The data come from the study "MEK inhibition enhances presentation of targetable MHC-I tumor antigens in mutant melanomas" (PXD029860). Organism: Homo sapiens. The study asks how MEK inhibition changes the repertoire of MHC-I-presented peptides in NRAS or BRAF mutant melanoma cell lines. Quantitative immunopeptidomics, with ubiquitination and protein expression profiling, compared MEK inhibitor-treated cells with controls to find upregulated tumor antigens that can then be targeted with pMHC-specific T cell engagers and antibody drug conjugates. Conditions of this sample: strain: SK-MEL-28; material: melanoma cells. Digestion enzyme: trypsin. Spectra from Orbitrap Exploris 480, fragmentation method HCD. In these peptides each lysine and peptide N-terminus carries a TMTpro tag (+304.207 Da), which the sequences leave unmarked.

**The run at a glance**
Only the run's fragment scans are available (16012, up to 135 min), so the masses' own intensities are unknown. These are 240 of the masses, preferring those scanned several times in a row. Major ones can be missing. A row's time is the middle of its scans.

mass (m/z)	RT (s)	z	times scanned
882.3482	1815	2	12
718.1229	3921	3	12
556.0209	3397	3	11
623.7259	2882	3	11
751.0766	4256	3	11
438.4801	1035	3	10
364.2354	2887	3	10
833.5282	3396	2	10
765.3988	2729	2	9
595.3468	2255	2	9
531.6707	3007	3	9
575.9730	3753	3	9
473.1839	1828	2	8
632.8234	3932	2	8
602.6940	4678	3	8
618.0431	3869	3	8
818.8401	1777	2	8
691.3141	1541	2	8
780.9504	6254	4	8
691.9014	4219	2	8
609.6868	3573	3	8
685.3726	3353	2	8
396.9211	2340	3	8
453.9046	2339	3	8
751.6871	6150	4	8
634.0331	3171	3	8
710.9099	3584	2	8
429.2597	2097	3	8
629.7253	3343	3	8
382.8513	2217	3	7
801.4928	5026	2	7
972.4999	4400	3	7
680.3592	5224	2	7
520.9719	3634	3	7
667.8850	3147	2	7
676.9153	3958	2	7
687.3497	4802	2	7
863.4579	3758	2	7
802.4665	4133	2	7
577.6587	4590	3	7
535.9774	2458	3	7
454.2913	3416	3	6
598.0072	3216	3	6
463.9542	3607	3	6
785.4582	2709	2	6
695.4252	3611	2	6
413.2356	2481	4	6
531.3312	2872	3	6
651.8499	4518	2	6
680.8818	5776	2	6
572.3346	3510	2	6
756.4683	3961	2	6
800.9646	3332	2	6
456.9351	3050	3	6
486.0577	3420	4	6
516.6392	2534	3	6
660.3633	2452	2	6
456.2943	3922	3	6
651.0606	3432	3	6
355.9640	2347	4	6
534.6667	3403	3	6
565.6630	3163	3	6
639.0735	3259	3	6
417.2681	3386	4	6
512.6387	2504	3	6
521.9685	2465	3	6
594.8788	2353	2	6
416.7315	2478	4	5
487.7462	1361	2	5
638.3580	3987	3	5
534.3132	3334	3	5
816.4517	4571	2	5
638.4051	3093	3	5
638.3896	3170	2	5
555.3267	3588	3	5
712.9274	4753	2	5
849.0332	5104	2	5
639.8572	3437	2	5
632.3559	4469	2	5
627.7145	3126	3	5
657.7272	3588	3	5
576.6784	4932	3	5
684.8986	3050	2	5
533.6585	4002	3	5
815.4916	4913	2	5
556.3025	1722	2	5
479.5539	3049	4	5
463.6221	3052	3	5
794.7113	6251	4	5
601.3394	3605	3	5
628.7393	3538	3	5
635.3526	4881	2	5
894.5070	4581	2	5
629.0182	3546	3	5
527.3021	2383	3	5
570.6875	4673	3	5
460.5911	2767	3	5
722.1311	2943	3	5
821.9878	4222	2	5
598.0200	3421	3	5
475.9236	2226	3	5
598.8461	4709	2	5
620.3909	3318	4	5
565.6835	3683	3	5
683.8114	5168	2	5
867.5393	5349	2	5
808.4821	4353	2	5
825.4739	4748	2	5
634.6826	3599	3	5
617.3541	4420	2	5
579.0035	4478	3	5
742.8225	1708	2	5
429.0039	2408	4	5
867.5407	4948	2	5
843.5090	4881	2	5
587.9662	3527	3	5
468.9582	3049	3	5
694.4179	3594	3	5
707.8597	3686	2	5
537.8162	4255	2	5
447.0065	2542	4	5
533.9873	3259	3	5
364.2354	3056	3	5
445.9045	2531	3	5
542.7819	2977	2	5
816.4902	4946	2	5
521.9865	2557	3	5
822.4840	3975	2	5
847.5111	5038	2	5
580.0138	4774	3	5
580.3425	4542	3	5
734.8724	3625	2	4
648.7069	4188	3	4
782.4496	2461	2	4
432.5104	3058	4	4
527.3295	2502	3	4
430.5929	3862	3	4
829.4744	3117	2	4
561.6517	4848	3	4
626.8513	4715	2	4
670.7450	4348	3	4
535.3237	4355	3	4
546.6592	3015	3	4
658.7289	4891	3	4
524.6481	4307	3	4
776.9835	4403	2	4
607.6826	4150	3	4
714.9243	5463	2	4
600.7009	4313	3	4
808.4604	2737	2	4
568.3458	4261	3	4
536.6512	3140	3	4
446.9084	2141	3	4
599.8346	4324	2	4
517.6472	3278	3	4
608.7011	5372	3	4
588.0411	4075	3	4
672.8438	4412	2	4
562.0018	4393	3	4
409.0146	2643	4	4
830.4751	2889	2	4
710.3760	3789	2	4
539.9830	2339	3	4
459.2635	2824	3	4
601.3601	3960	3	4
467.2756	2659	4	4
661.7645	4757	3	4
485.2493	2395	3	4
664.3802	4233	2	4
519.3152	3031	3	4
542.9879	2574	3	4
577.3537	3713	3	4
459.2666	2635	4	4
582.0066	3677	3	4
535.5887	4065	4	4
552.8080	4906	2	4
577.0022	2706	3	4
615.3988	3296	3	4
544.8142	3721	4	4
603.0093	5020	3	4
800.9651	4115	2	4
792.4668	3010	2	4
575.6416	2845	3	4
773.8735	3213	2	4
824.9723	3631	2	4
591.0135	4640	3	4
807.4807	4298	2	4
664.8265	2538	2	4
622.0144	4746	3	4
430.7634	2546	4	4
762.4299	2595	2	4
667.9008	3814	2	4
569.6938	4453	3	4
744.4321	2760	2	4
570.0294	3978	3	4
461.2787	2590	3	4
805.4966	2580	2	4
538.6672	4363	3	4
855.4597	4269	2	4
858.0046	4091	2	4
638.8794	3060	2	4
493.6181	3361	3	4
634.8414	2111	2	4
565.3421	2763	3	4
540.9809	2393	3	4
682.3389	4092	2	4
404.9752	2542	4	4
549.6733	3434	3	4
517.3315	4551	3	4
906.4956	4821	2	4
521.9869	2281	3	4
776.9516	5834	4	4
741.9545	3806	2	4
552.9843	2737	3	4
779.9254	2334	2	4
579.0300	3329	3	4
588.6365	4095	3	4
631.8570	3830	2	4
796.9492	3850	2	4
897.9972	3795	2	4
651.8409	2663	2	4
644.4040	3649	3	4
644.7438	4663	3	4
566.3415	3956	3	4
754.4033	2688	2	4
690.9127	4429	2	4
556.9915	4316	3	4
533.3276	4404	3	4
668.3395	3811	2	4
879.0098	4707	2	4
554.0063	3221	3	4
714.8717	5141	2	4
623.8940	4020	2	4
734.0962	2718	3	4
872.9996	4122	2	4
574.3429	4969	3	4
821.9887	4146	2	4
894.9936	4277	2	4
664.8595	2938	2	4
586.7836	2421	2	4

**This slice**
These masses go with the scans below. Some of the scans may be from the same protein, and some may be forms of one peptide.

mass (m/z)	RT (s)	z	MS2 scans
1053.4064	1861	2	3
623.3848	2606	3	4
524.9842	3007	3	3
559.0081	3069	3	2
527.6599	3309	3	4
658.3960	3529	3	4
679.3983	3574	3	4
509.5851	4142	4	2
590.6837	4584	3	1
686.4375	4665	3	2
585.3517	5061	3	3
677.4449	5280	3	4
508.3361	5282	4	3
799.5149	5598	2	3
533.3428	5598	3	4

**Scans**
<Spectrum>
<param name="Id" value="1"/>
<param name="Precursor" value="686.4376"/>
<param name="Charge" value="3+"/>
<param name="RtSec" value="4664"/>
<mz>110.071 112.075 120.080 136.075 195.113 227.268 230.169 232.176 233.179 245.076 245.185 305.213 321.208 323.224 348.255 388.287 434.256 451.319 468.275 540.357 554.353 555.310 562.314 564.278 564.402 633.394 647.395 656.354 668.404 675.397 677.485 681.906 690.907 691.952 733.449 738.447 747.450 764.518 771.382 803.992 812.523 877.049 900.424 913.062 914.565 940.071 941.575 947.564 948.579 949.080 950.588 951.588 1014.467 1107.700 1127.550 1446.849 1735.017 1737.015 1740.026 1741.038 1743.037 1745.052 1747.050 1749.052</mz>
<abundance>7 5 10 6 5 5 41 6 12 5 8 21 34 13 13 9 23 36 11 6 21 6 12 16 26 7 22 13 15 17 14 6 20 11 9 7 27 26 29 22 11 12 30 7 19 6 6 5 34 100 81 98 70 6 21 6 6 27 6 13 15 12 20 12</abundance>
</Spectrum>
Labelled peaks: y(1) (451.319); y(2) (564.402); y(3) (677.485); y(4) (764.518); y(5) (950.588); y(6)^2 (691.952); y(8)^2 (812.523); b(1) (434.256); b(2) (562.314); b(3) (675.397); b(4) (1107.700); b(4)^2 (554.353); b(5)^2 (647.395); b(6)^2 (690.907); b(7)^2 (747.450); b(8)^2 (803.992); b(6)-H2O^2 (681.906); b(7)-H2O^2 (738.447); tag ion (305.213)
Proposed sequence: EQIKWSLLK
Reliability: 99%

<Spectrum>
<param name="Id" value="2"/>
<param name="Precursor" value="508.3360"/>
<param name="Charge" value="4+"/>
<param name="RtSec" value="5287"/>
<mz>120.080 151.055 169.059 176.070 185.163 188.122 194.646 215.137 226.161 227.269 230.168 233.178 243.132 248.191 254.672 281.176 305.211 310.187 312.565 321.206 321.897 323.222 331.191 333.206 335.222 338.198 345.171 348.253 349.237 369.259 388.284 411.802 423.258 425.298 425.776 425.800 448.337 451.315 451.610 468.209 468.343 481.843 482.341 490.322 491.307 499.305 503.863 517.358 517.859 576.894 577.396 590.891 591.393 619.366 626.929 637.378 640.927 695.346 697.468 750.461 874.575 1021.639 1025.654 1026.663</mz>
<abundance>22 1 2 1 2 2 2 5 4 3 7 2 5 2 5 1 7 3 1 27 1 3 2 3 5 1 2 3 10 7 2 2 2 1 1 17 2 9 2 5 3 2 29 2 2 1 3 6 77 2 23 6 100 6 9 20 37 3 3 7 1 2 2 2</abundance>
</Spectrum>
Labelled peaks: y(1) (451.315); y(1)^2 (226.161); y(2)^2 (254.672); y(3) (637.378); y(4) (750.461); b(1)^2 (369.259); b(2)^2 (425.800); b(3)^2 (482.341); b(4)^2 (517.859); b(5)^2 (591.393); b(6)^2 (640.927); b(7)^2 (697.468); y(2)-H2O (490.322); y(2)-NH3 (491.307); y(3)-H2O (619.366); y(3)-H2O^2 (310.187); int. LE-CO (215.137); int. LE (243.132); imm. F (120.080); tag ion (305.211)
Proposed sequence: KIIAFVLEGK
Reliability: 99%

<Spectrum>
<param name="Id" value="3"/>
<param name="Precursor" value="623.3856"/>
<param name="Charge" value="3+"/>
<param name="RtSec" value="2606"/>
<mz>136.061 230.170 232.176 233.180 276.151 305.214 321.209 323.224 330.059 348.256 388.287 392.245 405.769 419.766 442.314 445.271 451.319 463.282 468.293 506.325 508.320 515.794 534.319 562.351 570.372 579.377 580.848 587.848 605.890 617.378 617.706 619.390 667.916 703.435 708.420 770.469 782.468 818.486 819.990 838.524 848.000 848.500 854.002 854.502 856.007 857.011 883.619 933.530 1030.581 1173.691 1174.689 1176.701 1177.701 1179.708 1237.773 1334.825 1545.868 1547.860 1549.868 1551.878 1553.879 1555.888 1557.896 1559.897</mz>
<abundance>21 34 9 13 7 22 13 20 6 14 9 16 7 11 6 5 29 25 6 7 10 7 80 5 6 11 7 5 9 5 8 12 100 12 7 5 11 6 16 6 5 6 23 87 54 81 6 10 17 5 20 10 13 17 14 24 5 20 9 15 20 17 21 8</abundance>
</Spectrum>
Labelled peaks: y(1) (451.319); y(2) (883.619); y(2)^2 (442.314); y(5) (1237.773); y(5)^2 (619.390); y(6) (1334.825); y(6)^2 (667.916); y(7)^2 (703.435); b(1) (392.245); b(2) (463.282); b(3) (534.319); y(4)-NH3^2 (562.351); b(2)-H2O (445.271); a(3) (506.325); parent-H2O^3 (617.378); parent-NH3^3 (617.706); tag ion (305.214)
Proposed sequence: SAAPPQEKK
Reliability: 99%

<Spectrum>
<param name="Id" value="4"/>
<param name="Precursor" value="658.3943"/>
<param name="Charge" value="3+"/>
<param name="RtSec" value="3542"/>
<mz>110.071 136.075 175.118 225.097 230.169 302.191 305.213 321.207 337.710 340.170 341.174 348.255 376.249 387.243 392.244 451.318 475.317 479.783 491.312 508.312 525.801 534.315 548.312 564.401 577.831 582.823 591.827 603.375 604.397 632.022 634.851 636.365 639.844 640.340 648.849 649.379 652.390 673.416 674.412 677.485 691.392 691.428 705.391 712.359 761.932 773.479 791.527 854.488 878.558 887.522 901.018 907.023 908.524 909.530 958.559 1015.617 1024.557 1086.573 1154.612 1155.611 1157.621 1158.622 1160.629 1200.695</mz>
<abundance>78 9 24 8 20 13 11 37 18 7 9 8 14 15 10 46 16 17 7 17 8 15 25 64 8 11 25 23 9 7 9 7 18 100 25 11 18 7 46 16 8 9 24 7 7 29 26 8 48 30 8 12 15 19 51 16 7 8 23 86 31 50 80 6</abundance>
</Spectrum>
Labelled peaks: y(1) (451.318); y(2) (564.401); y(3) (677.485); y(4) (791.527); y(5) (878.558); y(6) (1015.617); y(6)^2 (508.312); y(8) (1200.695); b(1) (376.249); b(2) (475.317); b(3) (603.375); b(4) (674.412); b(5) (773.479); b(6) (887.522); b(7) (958.559); b(8)^2 (548.312); b(9)^2 (591.827); b(10)^2 (648.849); b(11)^2 (705.391); b(12)^2 (761.932); b(9)-H2O^2 (582.823); b(10)-H2O^2 (639.844); b(10)-NH3^2 (640.340); a(1) (348.255); parent-H2O^3 (652.390); int. HS (225.097); imm. H (110.071); tag ion (305.213)
Proposed sequence: AVQAVNAHSNILK
Reliability: 99%

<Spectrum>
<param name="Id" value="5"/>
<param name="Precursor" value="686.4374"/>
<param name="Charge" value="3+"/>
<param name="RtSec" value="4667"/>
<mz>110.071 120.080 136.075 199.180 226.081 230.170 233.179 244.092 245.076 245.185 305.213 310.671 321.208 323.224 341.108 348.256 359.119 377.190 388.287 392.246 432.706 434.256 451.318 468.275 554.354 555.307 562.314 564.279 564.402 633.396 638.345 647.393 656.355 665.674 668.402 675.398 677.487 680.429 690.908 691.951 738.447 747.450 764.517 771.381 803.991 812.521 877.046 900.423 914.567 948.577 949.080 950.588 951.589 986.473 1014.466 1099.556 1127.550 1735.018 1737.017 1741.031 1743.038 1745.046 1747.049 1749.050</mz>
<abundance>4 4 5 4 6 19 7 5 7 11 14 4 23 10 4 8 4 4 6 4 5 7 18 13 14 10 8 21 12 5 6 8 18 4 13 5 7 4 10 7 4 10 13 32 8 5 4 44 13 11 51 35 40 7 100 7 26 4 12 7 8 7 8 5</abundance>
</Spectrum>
The same precursor as scan 1 and at about the same time. Shared peaks include scan 1's b(8)^2, y(1), y(2), y(3), y(4), y(5), y(6)^2 and y(8)^2.
Labelled peaks: y(1) (451.318); y(2) (564.402); y(3) (677.487); y(4) (764.517); y(5) (950.588); y(6)^2 (691.951); y(8)^2 (812.521); b(1) (434.256); b(2) (562.314); b(3) (675.398); b(4)^2 (554.354); b(5)^2 (647.393); b(6)^2 (690.908); b(7)^2 (747.450); b(8)^2 (803.991); b(7)-H2O^2 (738.447); parent-H2O^3 (680.429); tag ion (305.213); y(5) isotope (951.589)
Proposed sequence: EQIKWSLLK
Reliability: 99%

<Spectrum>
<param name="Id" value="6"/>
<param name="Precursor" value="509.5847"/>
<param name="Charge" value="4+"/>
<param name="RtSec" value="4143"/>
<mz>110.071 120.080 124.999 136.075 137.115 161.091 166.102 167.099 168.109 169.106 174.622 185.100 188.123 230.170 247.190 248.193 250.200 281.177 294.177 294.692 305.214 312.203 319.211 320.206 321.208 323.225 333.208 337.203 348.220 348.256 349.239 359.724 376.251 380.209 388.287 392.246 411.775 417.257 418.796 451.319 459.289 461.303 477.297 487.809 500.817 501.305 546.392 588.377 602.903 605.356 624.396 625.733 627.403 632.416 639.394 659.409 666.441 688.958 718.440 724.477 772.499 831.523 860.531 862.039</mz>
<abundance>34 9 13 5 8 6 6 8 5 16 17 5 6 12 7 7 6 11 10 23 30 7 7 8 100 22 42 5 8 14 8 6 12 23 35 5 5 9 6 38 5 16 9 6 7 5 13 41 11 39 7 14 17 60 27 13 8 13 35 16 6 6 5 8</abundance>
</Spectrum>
Labelled peaks: y(1) (451.319); y(2) (588.377); y(2)^2 (294.692); y(3) (659.409); y(4) (772.499); y(5)^2 (602.903); b(1) (376.251); b(2) (477.297); b(3) (605.356); b(4) (718.440); b(5) (831.523); b(6)^2 (632.416); b(7)^2 (688.958); b(8)^2 (724.477); b(2)-H2O (459.289); a(1) (348.256); imm. H (110.071); tag ion (305.214)
Proposed sequence: ATQLLKLAHK
Reliability: 99%

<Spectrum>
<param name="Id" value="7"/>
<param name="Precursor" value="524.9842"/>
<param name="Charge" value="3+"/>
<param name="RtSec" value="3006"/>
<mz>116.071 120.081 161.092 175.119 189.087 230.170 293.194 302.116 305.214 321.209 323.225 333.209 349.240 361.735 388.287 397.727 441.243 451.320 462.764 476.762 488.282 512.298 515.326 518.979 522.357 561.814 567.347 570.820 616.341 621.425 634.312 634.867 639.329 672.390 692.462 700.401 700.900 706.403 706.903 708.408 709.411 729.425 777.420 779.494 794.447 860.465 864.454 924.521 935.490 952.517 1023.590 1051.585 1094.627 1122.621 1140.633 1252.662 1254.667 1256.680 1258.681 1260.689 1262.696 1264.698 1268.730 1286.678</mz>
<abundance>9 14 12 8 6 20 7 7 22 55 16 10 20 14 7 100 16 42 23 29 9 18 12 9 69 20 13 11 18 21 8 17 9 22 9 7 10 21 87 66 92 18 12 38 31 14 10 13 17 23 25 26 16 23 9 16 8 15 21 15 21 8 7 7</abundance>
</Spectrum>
Labelled peaks: y(1) (451.320); y(2) (522.357); y(3) (621.425); y(4) (692.462); y(5) (779.494); b(4) (794.447); b(4)^2 (397.727); b(5)^2 (441.243); b(6) (952.517); b(6)^2 (476.762); b(7) (1051.585); b(8) (1122.621); b(8)^2 (561.814); y(7)-H2O^2 (512.298); b(2)-NH3 (515.326); b(4)-NH3 (777.420); b(5)-NH3 (864.454); b(6)-NH3 (935.490); a(6) (924.521); a(7) (1023.590); a(8) (1094.627); parent-H2O^3 (518.979); imm. F (120.081); tag ion (305.214)
Proposed sequence: RAFDSAVAK
Reliability: 95%

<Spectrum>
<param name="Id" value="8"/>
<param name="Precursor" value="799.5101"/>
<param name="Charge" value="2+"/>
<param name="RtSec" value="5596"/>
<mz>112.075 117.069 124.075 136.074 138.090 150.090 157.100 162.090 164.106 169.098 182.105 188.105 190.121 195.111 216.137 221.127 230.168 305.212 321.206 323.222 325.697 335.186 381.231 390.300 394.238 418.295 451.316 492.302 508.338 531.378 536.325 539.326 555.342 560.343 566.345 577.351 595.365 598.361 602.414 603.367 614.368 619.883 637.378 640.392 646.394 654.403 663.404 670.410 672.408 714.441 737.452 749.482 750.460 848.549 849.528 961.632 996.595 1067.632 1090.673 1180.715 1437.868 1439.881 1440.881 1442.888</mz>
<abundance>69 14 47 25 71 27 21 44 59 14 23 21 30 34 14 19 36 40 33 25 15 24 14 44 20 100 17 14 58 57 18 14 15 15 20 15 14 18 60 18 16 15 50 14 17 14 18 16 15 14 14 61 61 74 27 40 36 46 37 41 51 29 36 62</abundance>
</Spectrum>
Against scan 2, this peptide measures about 432.31 Da lighter. Recurring here: that scan's y(1), y(3) and y(4).
Labelled peaks: y(1) (451.316); y(2) (508.338); y(3) (637.378); y(4) (750.460); y(5) (849.528); y(6) (996.595); y(7) (1067.632); y(8) (1180.715); b(1) (418.295); b(2) (531.378); b(3) (602.414); b(4) (749.482); b(5) (848.549); b(6) (961.632); b(7) (1090.673); a(1) (390.300); tag ion (305.212)
Proposed sequence: IIAFVLEGK
Reliability: 99%

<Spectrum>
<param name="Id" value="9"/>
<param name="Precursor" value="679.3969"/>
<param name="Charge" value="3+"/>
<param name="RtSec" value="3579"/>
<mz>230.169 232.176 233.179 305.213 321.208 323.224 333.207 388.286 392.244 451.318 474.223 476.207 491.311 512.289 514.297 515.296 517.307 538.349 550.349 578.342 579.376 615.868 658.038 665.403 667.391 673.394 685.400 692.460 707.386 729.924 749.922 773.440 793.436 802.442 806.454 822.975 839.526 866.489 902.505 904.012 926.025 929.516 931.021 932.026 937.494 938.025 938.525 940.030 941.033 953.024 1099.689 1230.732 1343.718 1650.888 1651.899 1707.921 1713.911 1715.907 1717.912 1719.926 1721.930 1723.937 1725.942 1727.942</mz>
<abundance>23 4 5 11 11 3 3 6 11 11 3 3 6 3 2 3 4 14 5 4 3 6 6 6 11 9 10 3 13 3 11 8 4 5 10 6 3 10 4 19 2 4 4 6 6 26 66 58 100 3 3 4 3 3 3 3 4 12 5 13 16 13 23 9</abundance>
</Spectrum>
Labelled peaks: y(1) (451.318); y(2) (538.349); y(3) (667.391); y(4) (1099.689); y(4)^2 (550.349); y(5) (1230.732); y(5)^2 (615.868); y(6)^2 (665.403); y(7)^2 (729.924); y(8)^2 (773.440); y(9)^2 (822.975); b(1) (392.244); b(2) (491.311); b(3) (578.342); b(4) (707.386); b(5) (806.454); b(6) (937.494); b(7)^2 (685.400); b(8)^2 (749.922); b(9)^2 (793.436); parent-H2O^3 (673.394); tag ion (305.213)
Proposed sequence: SVSEVMKESK
Reliability: 99%

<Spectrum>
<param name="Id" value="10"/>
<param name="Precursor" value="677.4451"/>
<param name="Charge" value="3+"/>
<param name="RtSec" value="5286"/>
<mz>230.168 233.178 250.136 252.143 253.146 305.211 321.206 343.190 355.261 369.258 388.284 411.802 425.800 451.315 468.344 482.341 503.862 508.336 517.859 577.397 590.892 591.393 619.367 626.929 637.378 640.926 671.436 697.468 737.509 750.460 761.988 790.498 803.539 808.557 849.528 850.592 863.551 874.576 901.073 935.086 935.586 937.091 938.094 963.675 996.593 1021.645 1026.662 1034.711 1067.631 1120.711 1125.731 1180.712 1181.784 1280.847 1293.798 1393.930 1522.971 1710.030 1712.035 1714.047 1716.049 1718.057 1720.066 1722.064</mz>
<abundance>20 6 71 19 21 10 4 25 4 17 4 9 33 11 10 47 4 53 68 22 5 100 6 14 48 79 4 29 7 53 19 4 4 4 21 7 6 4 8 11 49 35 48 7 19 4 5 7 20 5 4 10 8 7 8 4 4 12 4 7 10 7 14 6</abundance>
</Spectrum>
The same neutral mass as scan 2, in a different charge state and at about the same time. Shared peaks include that scan's b(3)^2, b(4)^2, b(5)^2, b(6)^2, b(7)^2, y(1), y(3) and y(4).
Labelled peaks: y(1) (451.315); y(2) (508.336); y(3) (637.378); y(4) (750.460); y(5) (849.528); y(6) (996.593); y(7) (1067.631); y(8) (1180.712); y(9) (1293.798); b(1) (737.509); b(1)^2 (369.258); b(2) (850.592); b(2)^2 (425.800); b(3) (963.675); b(3)^2 (482.341); b(4) (1034.711); b(4)^2 (517.859); b(5) (1181.784); b(5)^2 (591.393); b(6) (1280.847); b(6)^2 (640.926); b(7) (1393.930); b(7)^2 (697.468); b(8) (1522.971); b(8)^2 (761.988); b(9)^2 (790.498); y(3)-H2O (619.367); parent-H2O^3 (671.436); tag ion (305.211)
Proposed sequence: KIIAFVLEGK
Reliability: 99%

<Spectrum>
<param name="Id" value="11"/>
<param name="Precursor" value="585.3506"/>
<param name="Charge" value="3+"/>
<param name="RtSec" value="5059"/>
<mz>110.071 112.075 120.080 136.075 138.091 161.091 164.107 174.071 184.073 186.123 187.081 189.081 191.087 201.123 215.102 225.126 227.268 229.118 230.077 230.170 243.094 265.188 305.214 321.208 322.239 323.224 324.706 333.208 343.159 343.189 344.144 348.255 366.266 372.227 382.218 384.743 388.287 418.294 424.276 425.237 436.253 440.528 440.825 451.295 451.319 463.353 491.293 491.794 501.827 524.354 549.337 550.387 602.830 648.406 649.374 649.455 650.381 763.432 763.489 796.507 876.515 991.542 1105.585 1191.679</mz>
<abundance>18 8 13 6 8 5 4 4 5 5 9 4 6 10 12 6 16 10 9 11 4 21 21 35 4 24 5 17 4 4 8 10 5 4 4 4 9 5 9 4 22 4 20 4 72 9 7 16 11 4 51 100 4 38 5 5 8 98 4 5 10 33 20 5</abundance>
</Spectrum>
Labelled peaks: y(1) (451.319); y(2) (550.387); y(3) (649.455); b(1) (436.253); b(2) (549.337); b(3) (648.406); b(4) (763.432); b(5) (876.515); b(6) (991.542); b(7) (1105.585); int. DL-CO (201.123); int. VD (215.102); int. DL (229.118); int. DN (230.077); int. LDN (343.159); int. DLD (344.144); tag ion (305.214)
Proposed sequence: MIVDLDNVVK
Reliability: 99%

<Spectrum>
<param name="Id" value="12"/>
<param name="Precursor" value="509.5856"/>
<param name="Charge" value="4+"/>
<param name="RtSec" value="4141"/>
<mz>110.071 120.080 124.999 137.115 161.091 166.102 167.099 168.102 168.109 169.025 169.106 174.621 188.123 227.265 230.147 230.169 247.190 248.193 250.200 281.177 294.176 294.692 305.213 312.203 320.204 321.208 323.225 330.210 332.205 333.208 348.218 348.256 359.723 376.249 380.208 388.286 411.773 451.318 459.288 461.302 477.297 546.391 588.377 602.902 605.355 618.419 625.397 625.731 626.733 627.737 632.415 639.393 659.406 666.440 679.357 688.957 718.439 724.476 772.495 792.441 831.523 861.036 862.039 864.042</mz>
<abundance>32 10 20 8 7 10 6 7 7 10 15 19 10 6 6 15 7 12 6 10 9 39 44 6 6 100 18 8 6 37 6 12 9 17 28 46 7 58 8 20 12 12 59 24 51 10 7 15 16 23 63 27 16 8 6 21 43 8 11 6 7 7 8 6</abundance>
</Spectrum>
Same precursor as scan 6 and at about the same time. Shared peaks include scan 6's b(6)^2, b(7)^2, b(8)^2, y(1), y(2), y(2)^2, y(4) and y(5)^2.
Labelled peaks: y(1) (451.318); y(2) (588.377); y(2)^2 (294.692); y(3)^2 (330.210); y(4) (772.495); y(5)^2 (602.902); b(1) (376.249); b(2) (477.297); b(3) (605.355); b(4) (718.439); b(5) (831.523); b(6)^2 (632.415); b(7)^2 (688.957); b(8)^2 (724.476); b(2)-H2O (459.288); a(1) (348.256); int. LK (546.391); imm. H (110.071); tag ion (305.213)
Proposed sequence: ATQLLKLAHK
Reliability: 99%

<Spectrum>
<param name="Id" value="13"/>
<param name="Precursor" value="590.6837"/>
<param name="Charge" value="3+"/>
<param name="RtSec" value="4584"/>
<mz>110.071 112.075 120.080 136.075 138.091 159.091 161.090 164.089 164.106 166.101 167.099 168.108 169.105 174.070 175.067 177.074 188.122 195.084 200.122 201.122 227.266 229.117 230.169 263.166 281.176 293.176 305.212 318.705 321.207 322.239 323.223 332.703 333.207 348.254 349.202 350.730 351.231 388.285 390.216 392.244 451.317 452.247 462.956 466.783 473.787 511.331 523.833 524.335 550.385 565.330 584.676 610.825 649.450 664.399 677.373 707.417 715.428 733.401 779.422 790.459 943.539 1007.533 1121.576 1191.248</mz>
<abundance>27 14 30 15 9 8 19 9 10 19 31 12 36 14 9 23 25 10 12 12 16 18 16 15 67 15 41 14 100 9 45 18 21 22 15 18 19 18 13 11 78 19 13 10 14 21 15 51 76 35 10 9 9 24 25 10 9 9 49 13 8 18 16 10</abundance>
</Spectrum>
Against scan 11, this peptide measures about 16.00 Da heavier. The peaks in common include that scan's y(1), y(2) and y(3). Moved by the same mass: scan 11's b(1) to 452.247, b(2) to 565.330, b(3) to 664.399, b(4) to 779.422, b(6) to 1007.533.
Labelled peaks: y(1) (451.317); y(2) (550.385); y(3) (649.450); b(1) (452.247); b(2) (565.330); b(3) (664.399); b(4) (779.422); b(6) (1007.533); b(7) (1121.576); b(4)-CH4SO (715.428); b(6)-CH4SO (943.539); parent-H2O^3 (584.676); tag ion (305.212)
Proposed sequence: M[Oxidation]IVDLDNVVK
Reliability: 99%

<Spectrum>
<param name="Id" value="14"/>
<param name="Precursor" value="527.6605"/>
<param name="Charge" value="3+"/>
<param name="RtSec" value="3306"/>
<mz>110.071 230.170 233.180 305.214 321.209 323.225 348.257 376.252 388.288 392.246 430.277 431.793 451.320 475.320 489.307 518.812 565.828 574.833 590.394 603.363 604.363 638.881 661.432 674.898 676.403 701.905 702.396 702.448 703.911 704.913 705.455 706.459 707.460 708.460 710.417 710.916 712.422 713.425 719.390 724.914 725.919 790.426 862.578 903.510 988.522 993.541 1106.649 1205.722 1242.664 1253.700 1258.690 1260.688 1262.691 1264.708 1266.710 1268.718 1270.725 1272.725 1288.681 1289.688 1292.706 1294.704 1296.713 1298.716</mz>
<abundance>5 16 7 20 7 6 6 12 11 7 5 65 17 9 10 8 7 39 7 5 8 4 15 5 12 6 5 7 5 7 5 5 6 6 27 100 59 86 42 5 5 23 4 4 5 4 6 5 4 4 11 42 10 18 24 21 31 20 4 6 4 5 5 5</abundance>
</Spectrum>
Labelled peaks: y(1) (451.320); y(5) (862.578); y(5)^2 (431.793); y(6)^2 (489.307); y(7) (1106.649); y(8) (1205.722); y(8)^2 (603.363); b(1) (376.252); b(2) (475.320); b(3) (604.363); b(4) (719.390); b(5) (790.426); b(6) (903.510); b(8)^2 (565.828); y(2)-NH3 (590.394); y(3)-NH3 (661.432); a(1) (348.257); tag ion (305.214)
Proposed sequence: AVEDAIARK
Reliability: 99%

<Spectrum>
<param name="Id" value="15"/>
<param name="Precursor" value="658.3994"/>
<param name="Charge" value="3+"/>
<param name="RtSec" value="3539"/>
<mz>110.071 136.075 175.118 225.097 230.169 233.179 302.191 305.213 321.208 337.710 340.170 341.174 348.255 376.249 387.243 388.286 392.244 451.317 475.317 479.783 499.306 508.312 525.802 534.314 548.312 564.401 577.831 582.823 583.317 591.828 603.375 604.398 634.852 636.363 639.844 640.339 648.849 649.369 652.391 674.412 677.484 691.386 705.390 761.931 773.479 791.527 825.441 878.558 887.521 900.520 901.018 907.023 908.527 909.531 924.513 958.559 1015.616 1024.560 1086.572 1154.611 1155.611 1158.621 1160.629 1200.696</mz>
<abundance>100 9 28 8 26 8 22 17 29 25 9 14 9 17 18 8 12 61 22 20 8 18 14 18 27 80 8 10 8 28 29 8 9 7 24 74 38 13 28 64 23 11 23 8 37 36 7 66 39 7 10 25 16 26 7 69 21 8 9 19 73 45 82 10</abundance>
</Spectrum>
Same precursor as scan 4 and at about the same time. Shared peaks include scan 4's y(1), y(2), y(3), y(4), y(5), y(6), y(6)^2 and y(8).
Labelled peaks: y(1) (451.317); y(2) (564.401); y(3) (677.484); y(4) (791.527); y(5) (878.558); y(6) (1015.616); y(6)^2 (508.312); y(8) (1200.696); b(1) (376.249); b(2) (475.317); b(3) (603.375); b(4) (674.412); b(5) (773.479); b(6) (887.521); b(7) (958.559); b(8)^2 (548.312); b(9)^2 (591.828); b(10)^2 (648.849); b(11)^2 (705.390); b(12)^2 (761.931); y(6)-H2O^2 (499.306); b(9)-H2O^2 (582.823); b(9)-NH3^2 (583.317); b(10)-H2O^2 (639.844); b(10)-NH3^2 (640.339); a(1) (348.255); parent-H2O^3 (652.391); int. HS (225.097); imm. H (110.071); tag ion (305.213)
Proposed sequence: AVQAVNAHSNILK
Reliability: 99%

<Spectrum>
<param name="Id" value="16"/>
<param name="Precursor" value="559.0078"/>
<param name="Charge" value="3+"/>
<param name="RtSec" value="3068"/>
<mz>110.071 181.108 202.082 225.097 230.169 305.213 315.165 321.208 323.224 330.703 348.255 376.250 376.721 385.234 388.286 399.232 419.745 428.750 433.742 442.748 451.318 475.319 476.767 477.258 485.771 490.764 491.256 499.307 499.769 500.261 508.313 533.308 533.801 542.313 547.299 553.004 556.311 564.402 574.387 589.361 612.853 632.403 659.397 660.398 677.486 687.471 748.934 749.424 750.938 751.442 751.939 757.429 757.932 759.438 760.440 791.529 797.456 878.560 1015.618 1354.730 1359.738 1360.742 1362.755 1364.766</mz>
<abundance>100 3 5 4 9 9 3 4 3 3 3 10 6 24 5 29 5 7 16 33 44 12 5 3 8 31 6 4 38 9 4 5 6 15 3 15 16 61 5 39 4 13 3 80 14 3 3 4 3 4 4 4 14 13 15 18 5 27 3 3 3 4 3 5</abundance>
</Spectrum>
Against scan 4, this peptide measures about 298.16 Da lighter. Recurring here: that scan's b(2), y(1), y(2), y(3), y(4), y(5), y(6) and y(6)^2. Shifted by that mass, divided by the ion's charge: scan 4's b(6) to 589.361 (b(3) here), b(7) to 660.398 (b(4) here), b(8)^2 to 399.232 (b(5)^2 here), b(9)^2 to 442.748 (b(6)^2 here), b(10)^2 to 499.769 (b(7)^2 here).
Labelled peaks: y(1) (451.318); y(2) (564.402); y(3) (677.486); y(4) (791.529); y(5) (878.560); y(6) (1015.618); y(6)^2 (508.313); b(1) (376.250); b(2) (475.319); b(3) (589.361); b(4) (660.398); b(5) (797.456); b(5)^2 (399.232); b(6)^2 (442.748); b(7)^2 (499.769); b(8)^2 (556.311); b(9)^2 (612.853); y(6)-H2O^2 (499.307); b(6)-H2O^2 (433.742); b(7)-H2O^2 (490.764); b(7)-NH3^2 (491.256); a(1) (348.255); a(4) (632.403); parent-H2O^3 (553.004); int. SN (202.082); int. HS (225.097); int. SNI (315.165); imm. H (110.071); tag ion (305.213)
Proposed sequence: AVNAHSNILK
Reliability: 99%

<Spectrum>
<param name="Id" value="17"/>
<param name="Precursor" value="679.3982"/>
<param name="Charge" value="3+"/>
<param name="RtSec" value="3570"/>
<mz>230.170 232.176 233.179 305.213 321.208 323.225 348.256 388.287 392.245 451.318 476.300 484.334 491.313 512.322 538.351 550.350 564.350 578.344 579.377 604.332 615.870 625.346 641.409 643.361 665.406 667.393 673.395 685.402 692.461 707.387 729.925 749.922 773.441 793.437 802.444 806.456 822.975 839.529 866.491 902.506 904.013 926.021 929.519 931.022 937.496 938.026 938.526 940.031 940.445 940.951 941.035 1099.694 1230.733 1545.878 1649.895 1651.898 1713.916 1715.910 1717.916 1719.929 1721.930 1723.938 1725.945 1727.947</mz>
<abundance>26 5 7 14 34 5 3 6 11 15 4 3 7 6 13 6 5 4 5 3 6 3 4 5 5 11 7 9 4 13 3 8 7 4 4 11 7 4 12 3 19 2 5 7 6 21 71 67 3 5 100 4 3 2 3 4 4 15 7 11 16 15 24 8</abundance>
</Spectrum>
Same precursor as scan 9 and at about the same time. The peaks in common include that scan's y(4), y(4)^2, y(5), y(5)^2, y(6)^2, y(7)^2, y(8)^2 and y(9)^2.
Labelled peaks: y(1) (451.318); y(2) (538.351); y(3) (667.393); y(4) (1099.694); y(4)^2 (550.350); y(5) (1230.733); y(5)^2 (615.870); y(6)^2 (665.406); y(7)^2 (729.925); y(8) (1545.878); y(8)^2 (773.441); y(9)^2 (822.975); b(1) (392.245); b(2) (491.313); b(3) (578.344); b(4) (707.387); b(5) (806.456); b(6) (937.496); b(7)^2 (685.402); b(8)^2 (749.922); b(9)^2 (793.437); parent-H2O^3 (673.395); tag ion (305.213)
Proposed sequence: SVSEVMKESK
Reliability: 99%

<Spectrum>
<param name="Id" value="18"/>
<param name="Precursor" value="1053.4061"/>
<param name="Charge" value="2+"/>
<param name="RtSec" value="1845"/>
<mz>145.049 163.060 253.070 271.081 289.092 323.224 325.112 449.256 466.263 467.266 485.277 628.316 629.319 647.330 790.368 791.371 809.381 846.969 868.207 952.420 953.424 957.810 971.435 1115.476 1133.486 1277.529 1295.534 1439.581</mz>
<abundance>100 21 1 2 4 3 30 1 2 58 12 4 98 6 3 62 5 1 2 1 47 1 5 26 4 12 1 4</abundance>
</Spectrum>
Labelled peaks: none made
Proposed sequence: no confident match

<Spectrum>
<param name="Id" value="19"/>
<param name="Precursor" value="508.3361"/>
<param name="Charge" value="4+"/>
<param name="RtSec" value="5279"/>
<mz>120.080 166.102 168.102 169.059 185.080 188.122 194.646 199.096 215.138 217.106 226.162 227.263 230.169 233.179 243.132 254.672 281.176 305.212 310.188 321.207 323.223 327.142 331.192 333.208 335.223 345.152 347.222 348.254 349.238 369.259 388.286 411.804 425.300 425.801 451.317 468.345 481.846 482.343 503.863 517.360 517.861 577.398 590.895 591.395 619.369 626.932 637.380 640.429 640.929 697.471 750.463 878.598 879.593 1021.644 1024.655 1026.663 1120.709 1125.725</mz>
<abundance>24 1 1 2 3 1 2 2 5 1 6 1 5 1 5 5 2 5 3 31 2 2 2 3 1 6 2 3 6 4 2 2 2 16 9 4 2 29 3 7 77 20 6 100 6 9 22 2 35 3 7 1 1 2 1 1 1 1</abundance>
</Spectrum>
Same precursor as scan 2 and at about the same time. Shared peaks include that scan's b(5)^2, b(6)^2, b(7)^2, y(1), y(1)^2, y(2)^2, y(3) and y(4).
Labelled peaks: y(1) (451.317); y(1)^2 (226.162); y(2)^2 (254.672); y(3) (637.380); y(4) (750.463); b(1)^2 (369.259); b(2)^2 (425.801); b(3)^2 (482.343); b(4)^2 (517.861); b(5)^2 (591.395); b(6)^2 (640.929); b(7)^2 (697.471); y(3)-H2O (619.369); y(3)-H2O^2 (310.188); int. LE-CO (215.138); int. LE (243.132); imm. F (120.080); tag ion (305.212)
Proposed sequence: KIIAFVLEGK
Reliability: 99%

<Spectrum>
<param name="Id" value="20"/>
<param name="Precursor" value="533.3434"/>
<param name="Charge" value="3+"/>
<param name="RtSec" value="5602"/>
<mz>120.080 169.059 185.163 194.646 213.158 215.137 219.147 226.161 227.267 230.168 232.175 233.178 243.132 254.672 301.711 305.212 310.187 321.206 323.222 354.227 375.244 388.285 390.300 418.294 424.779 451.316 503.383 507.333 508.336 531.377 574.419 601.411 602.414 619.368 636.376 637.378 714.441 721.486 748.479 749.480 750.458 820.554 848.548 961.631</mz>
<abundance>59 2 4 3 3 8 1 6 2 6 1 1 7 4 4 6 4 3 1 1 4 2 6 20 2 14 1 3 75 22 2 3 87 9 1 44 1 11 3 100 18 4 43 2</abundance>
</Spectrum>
The same neutral mass as scan 8, in a different charge state and at about the same time. The peaks in common include scan 8's b(3), b(4), b(5), b(6), y(1), y(2), y(3) and y(4).
Labelled peaks: y(1) (451.316); y(1)^2 (226.161); y(2) (508.336); y(2)^2 (254.672); y(3) (637.378); y(4) (750.458); b(1) (418.294); b(2) (531.377); b(3) (602.414); b(4) (749.480); b(5) (848.548); b(6) (961.631); y(3)-H2O (619.368); y(3)-H2O^2 (310.187); a(1) (390.300); a(2) (503.383); a(3) (574.419); a(4) (721.486); a(5) (820.554); int. VL-CO (185.163); int. VL (213.158); int. LE-CO (215.137); int. LE (243.132); imm. F (120.080); tag ion (305.212)
Proposed sequence: IIAFVLEGK
Reliability: 99%

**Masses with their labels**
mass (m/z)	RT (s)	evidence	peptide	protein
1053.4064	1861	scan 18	unlabelled	-
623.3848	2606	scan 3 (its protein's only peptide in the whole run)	SAAPPQEKK	CAST (rests on one peptide)
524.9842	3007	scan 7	RAFDSAVAK	IMMT
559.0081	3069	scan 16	AVNAHSNILK	IMMT
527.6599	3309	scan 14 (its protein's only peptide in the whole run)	AVEDAIARK	ZC3H18 (rests on one peptide)
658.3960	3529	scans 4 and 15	AVQAVNAHSNILK	IMMT
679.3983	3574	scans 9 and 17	SVSEVMKESK	IMMT
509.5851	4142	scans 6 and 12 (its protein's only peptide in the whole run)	ATQLLKLAHK	RPL7A (rests on one peptide)
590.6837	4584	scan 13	M[Oxidation]IVDLDNVVK	IMMT
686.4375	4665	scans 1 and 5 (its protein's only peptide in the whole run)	EQIKWSLLK	COPZ2 (rests on one peptide)
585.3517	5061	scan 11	MIVDLDNVVK	IMMT
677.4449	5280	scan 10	KIIAFVLEGK	TGOLN2
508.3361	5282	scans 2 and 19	KIIAFVLEGK	TGOLN2
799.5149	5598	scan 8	IIAFVLEGK	TGOLN2
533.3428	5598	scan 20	IIAFVLEGK	TGOLN2

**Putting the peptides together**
- Scans 2, 8, 10, 19 and 20: 2 peptides of Trans-Golgi network integral membrane protein 2 (TGOLN2, O43493). These scans cover residues 408-417 of its 437 residues.
- Scans 4, 7, 9, 11, 13, 15, 16 and 17: 5 peptides of MICOS complex subunit MIC60 (IMMT, Q16891). These scans cover residues 113-122, 245-257, 334-343 and 443-451 of its 758 residues.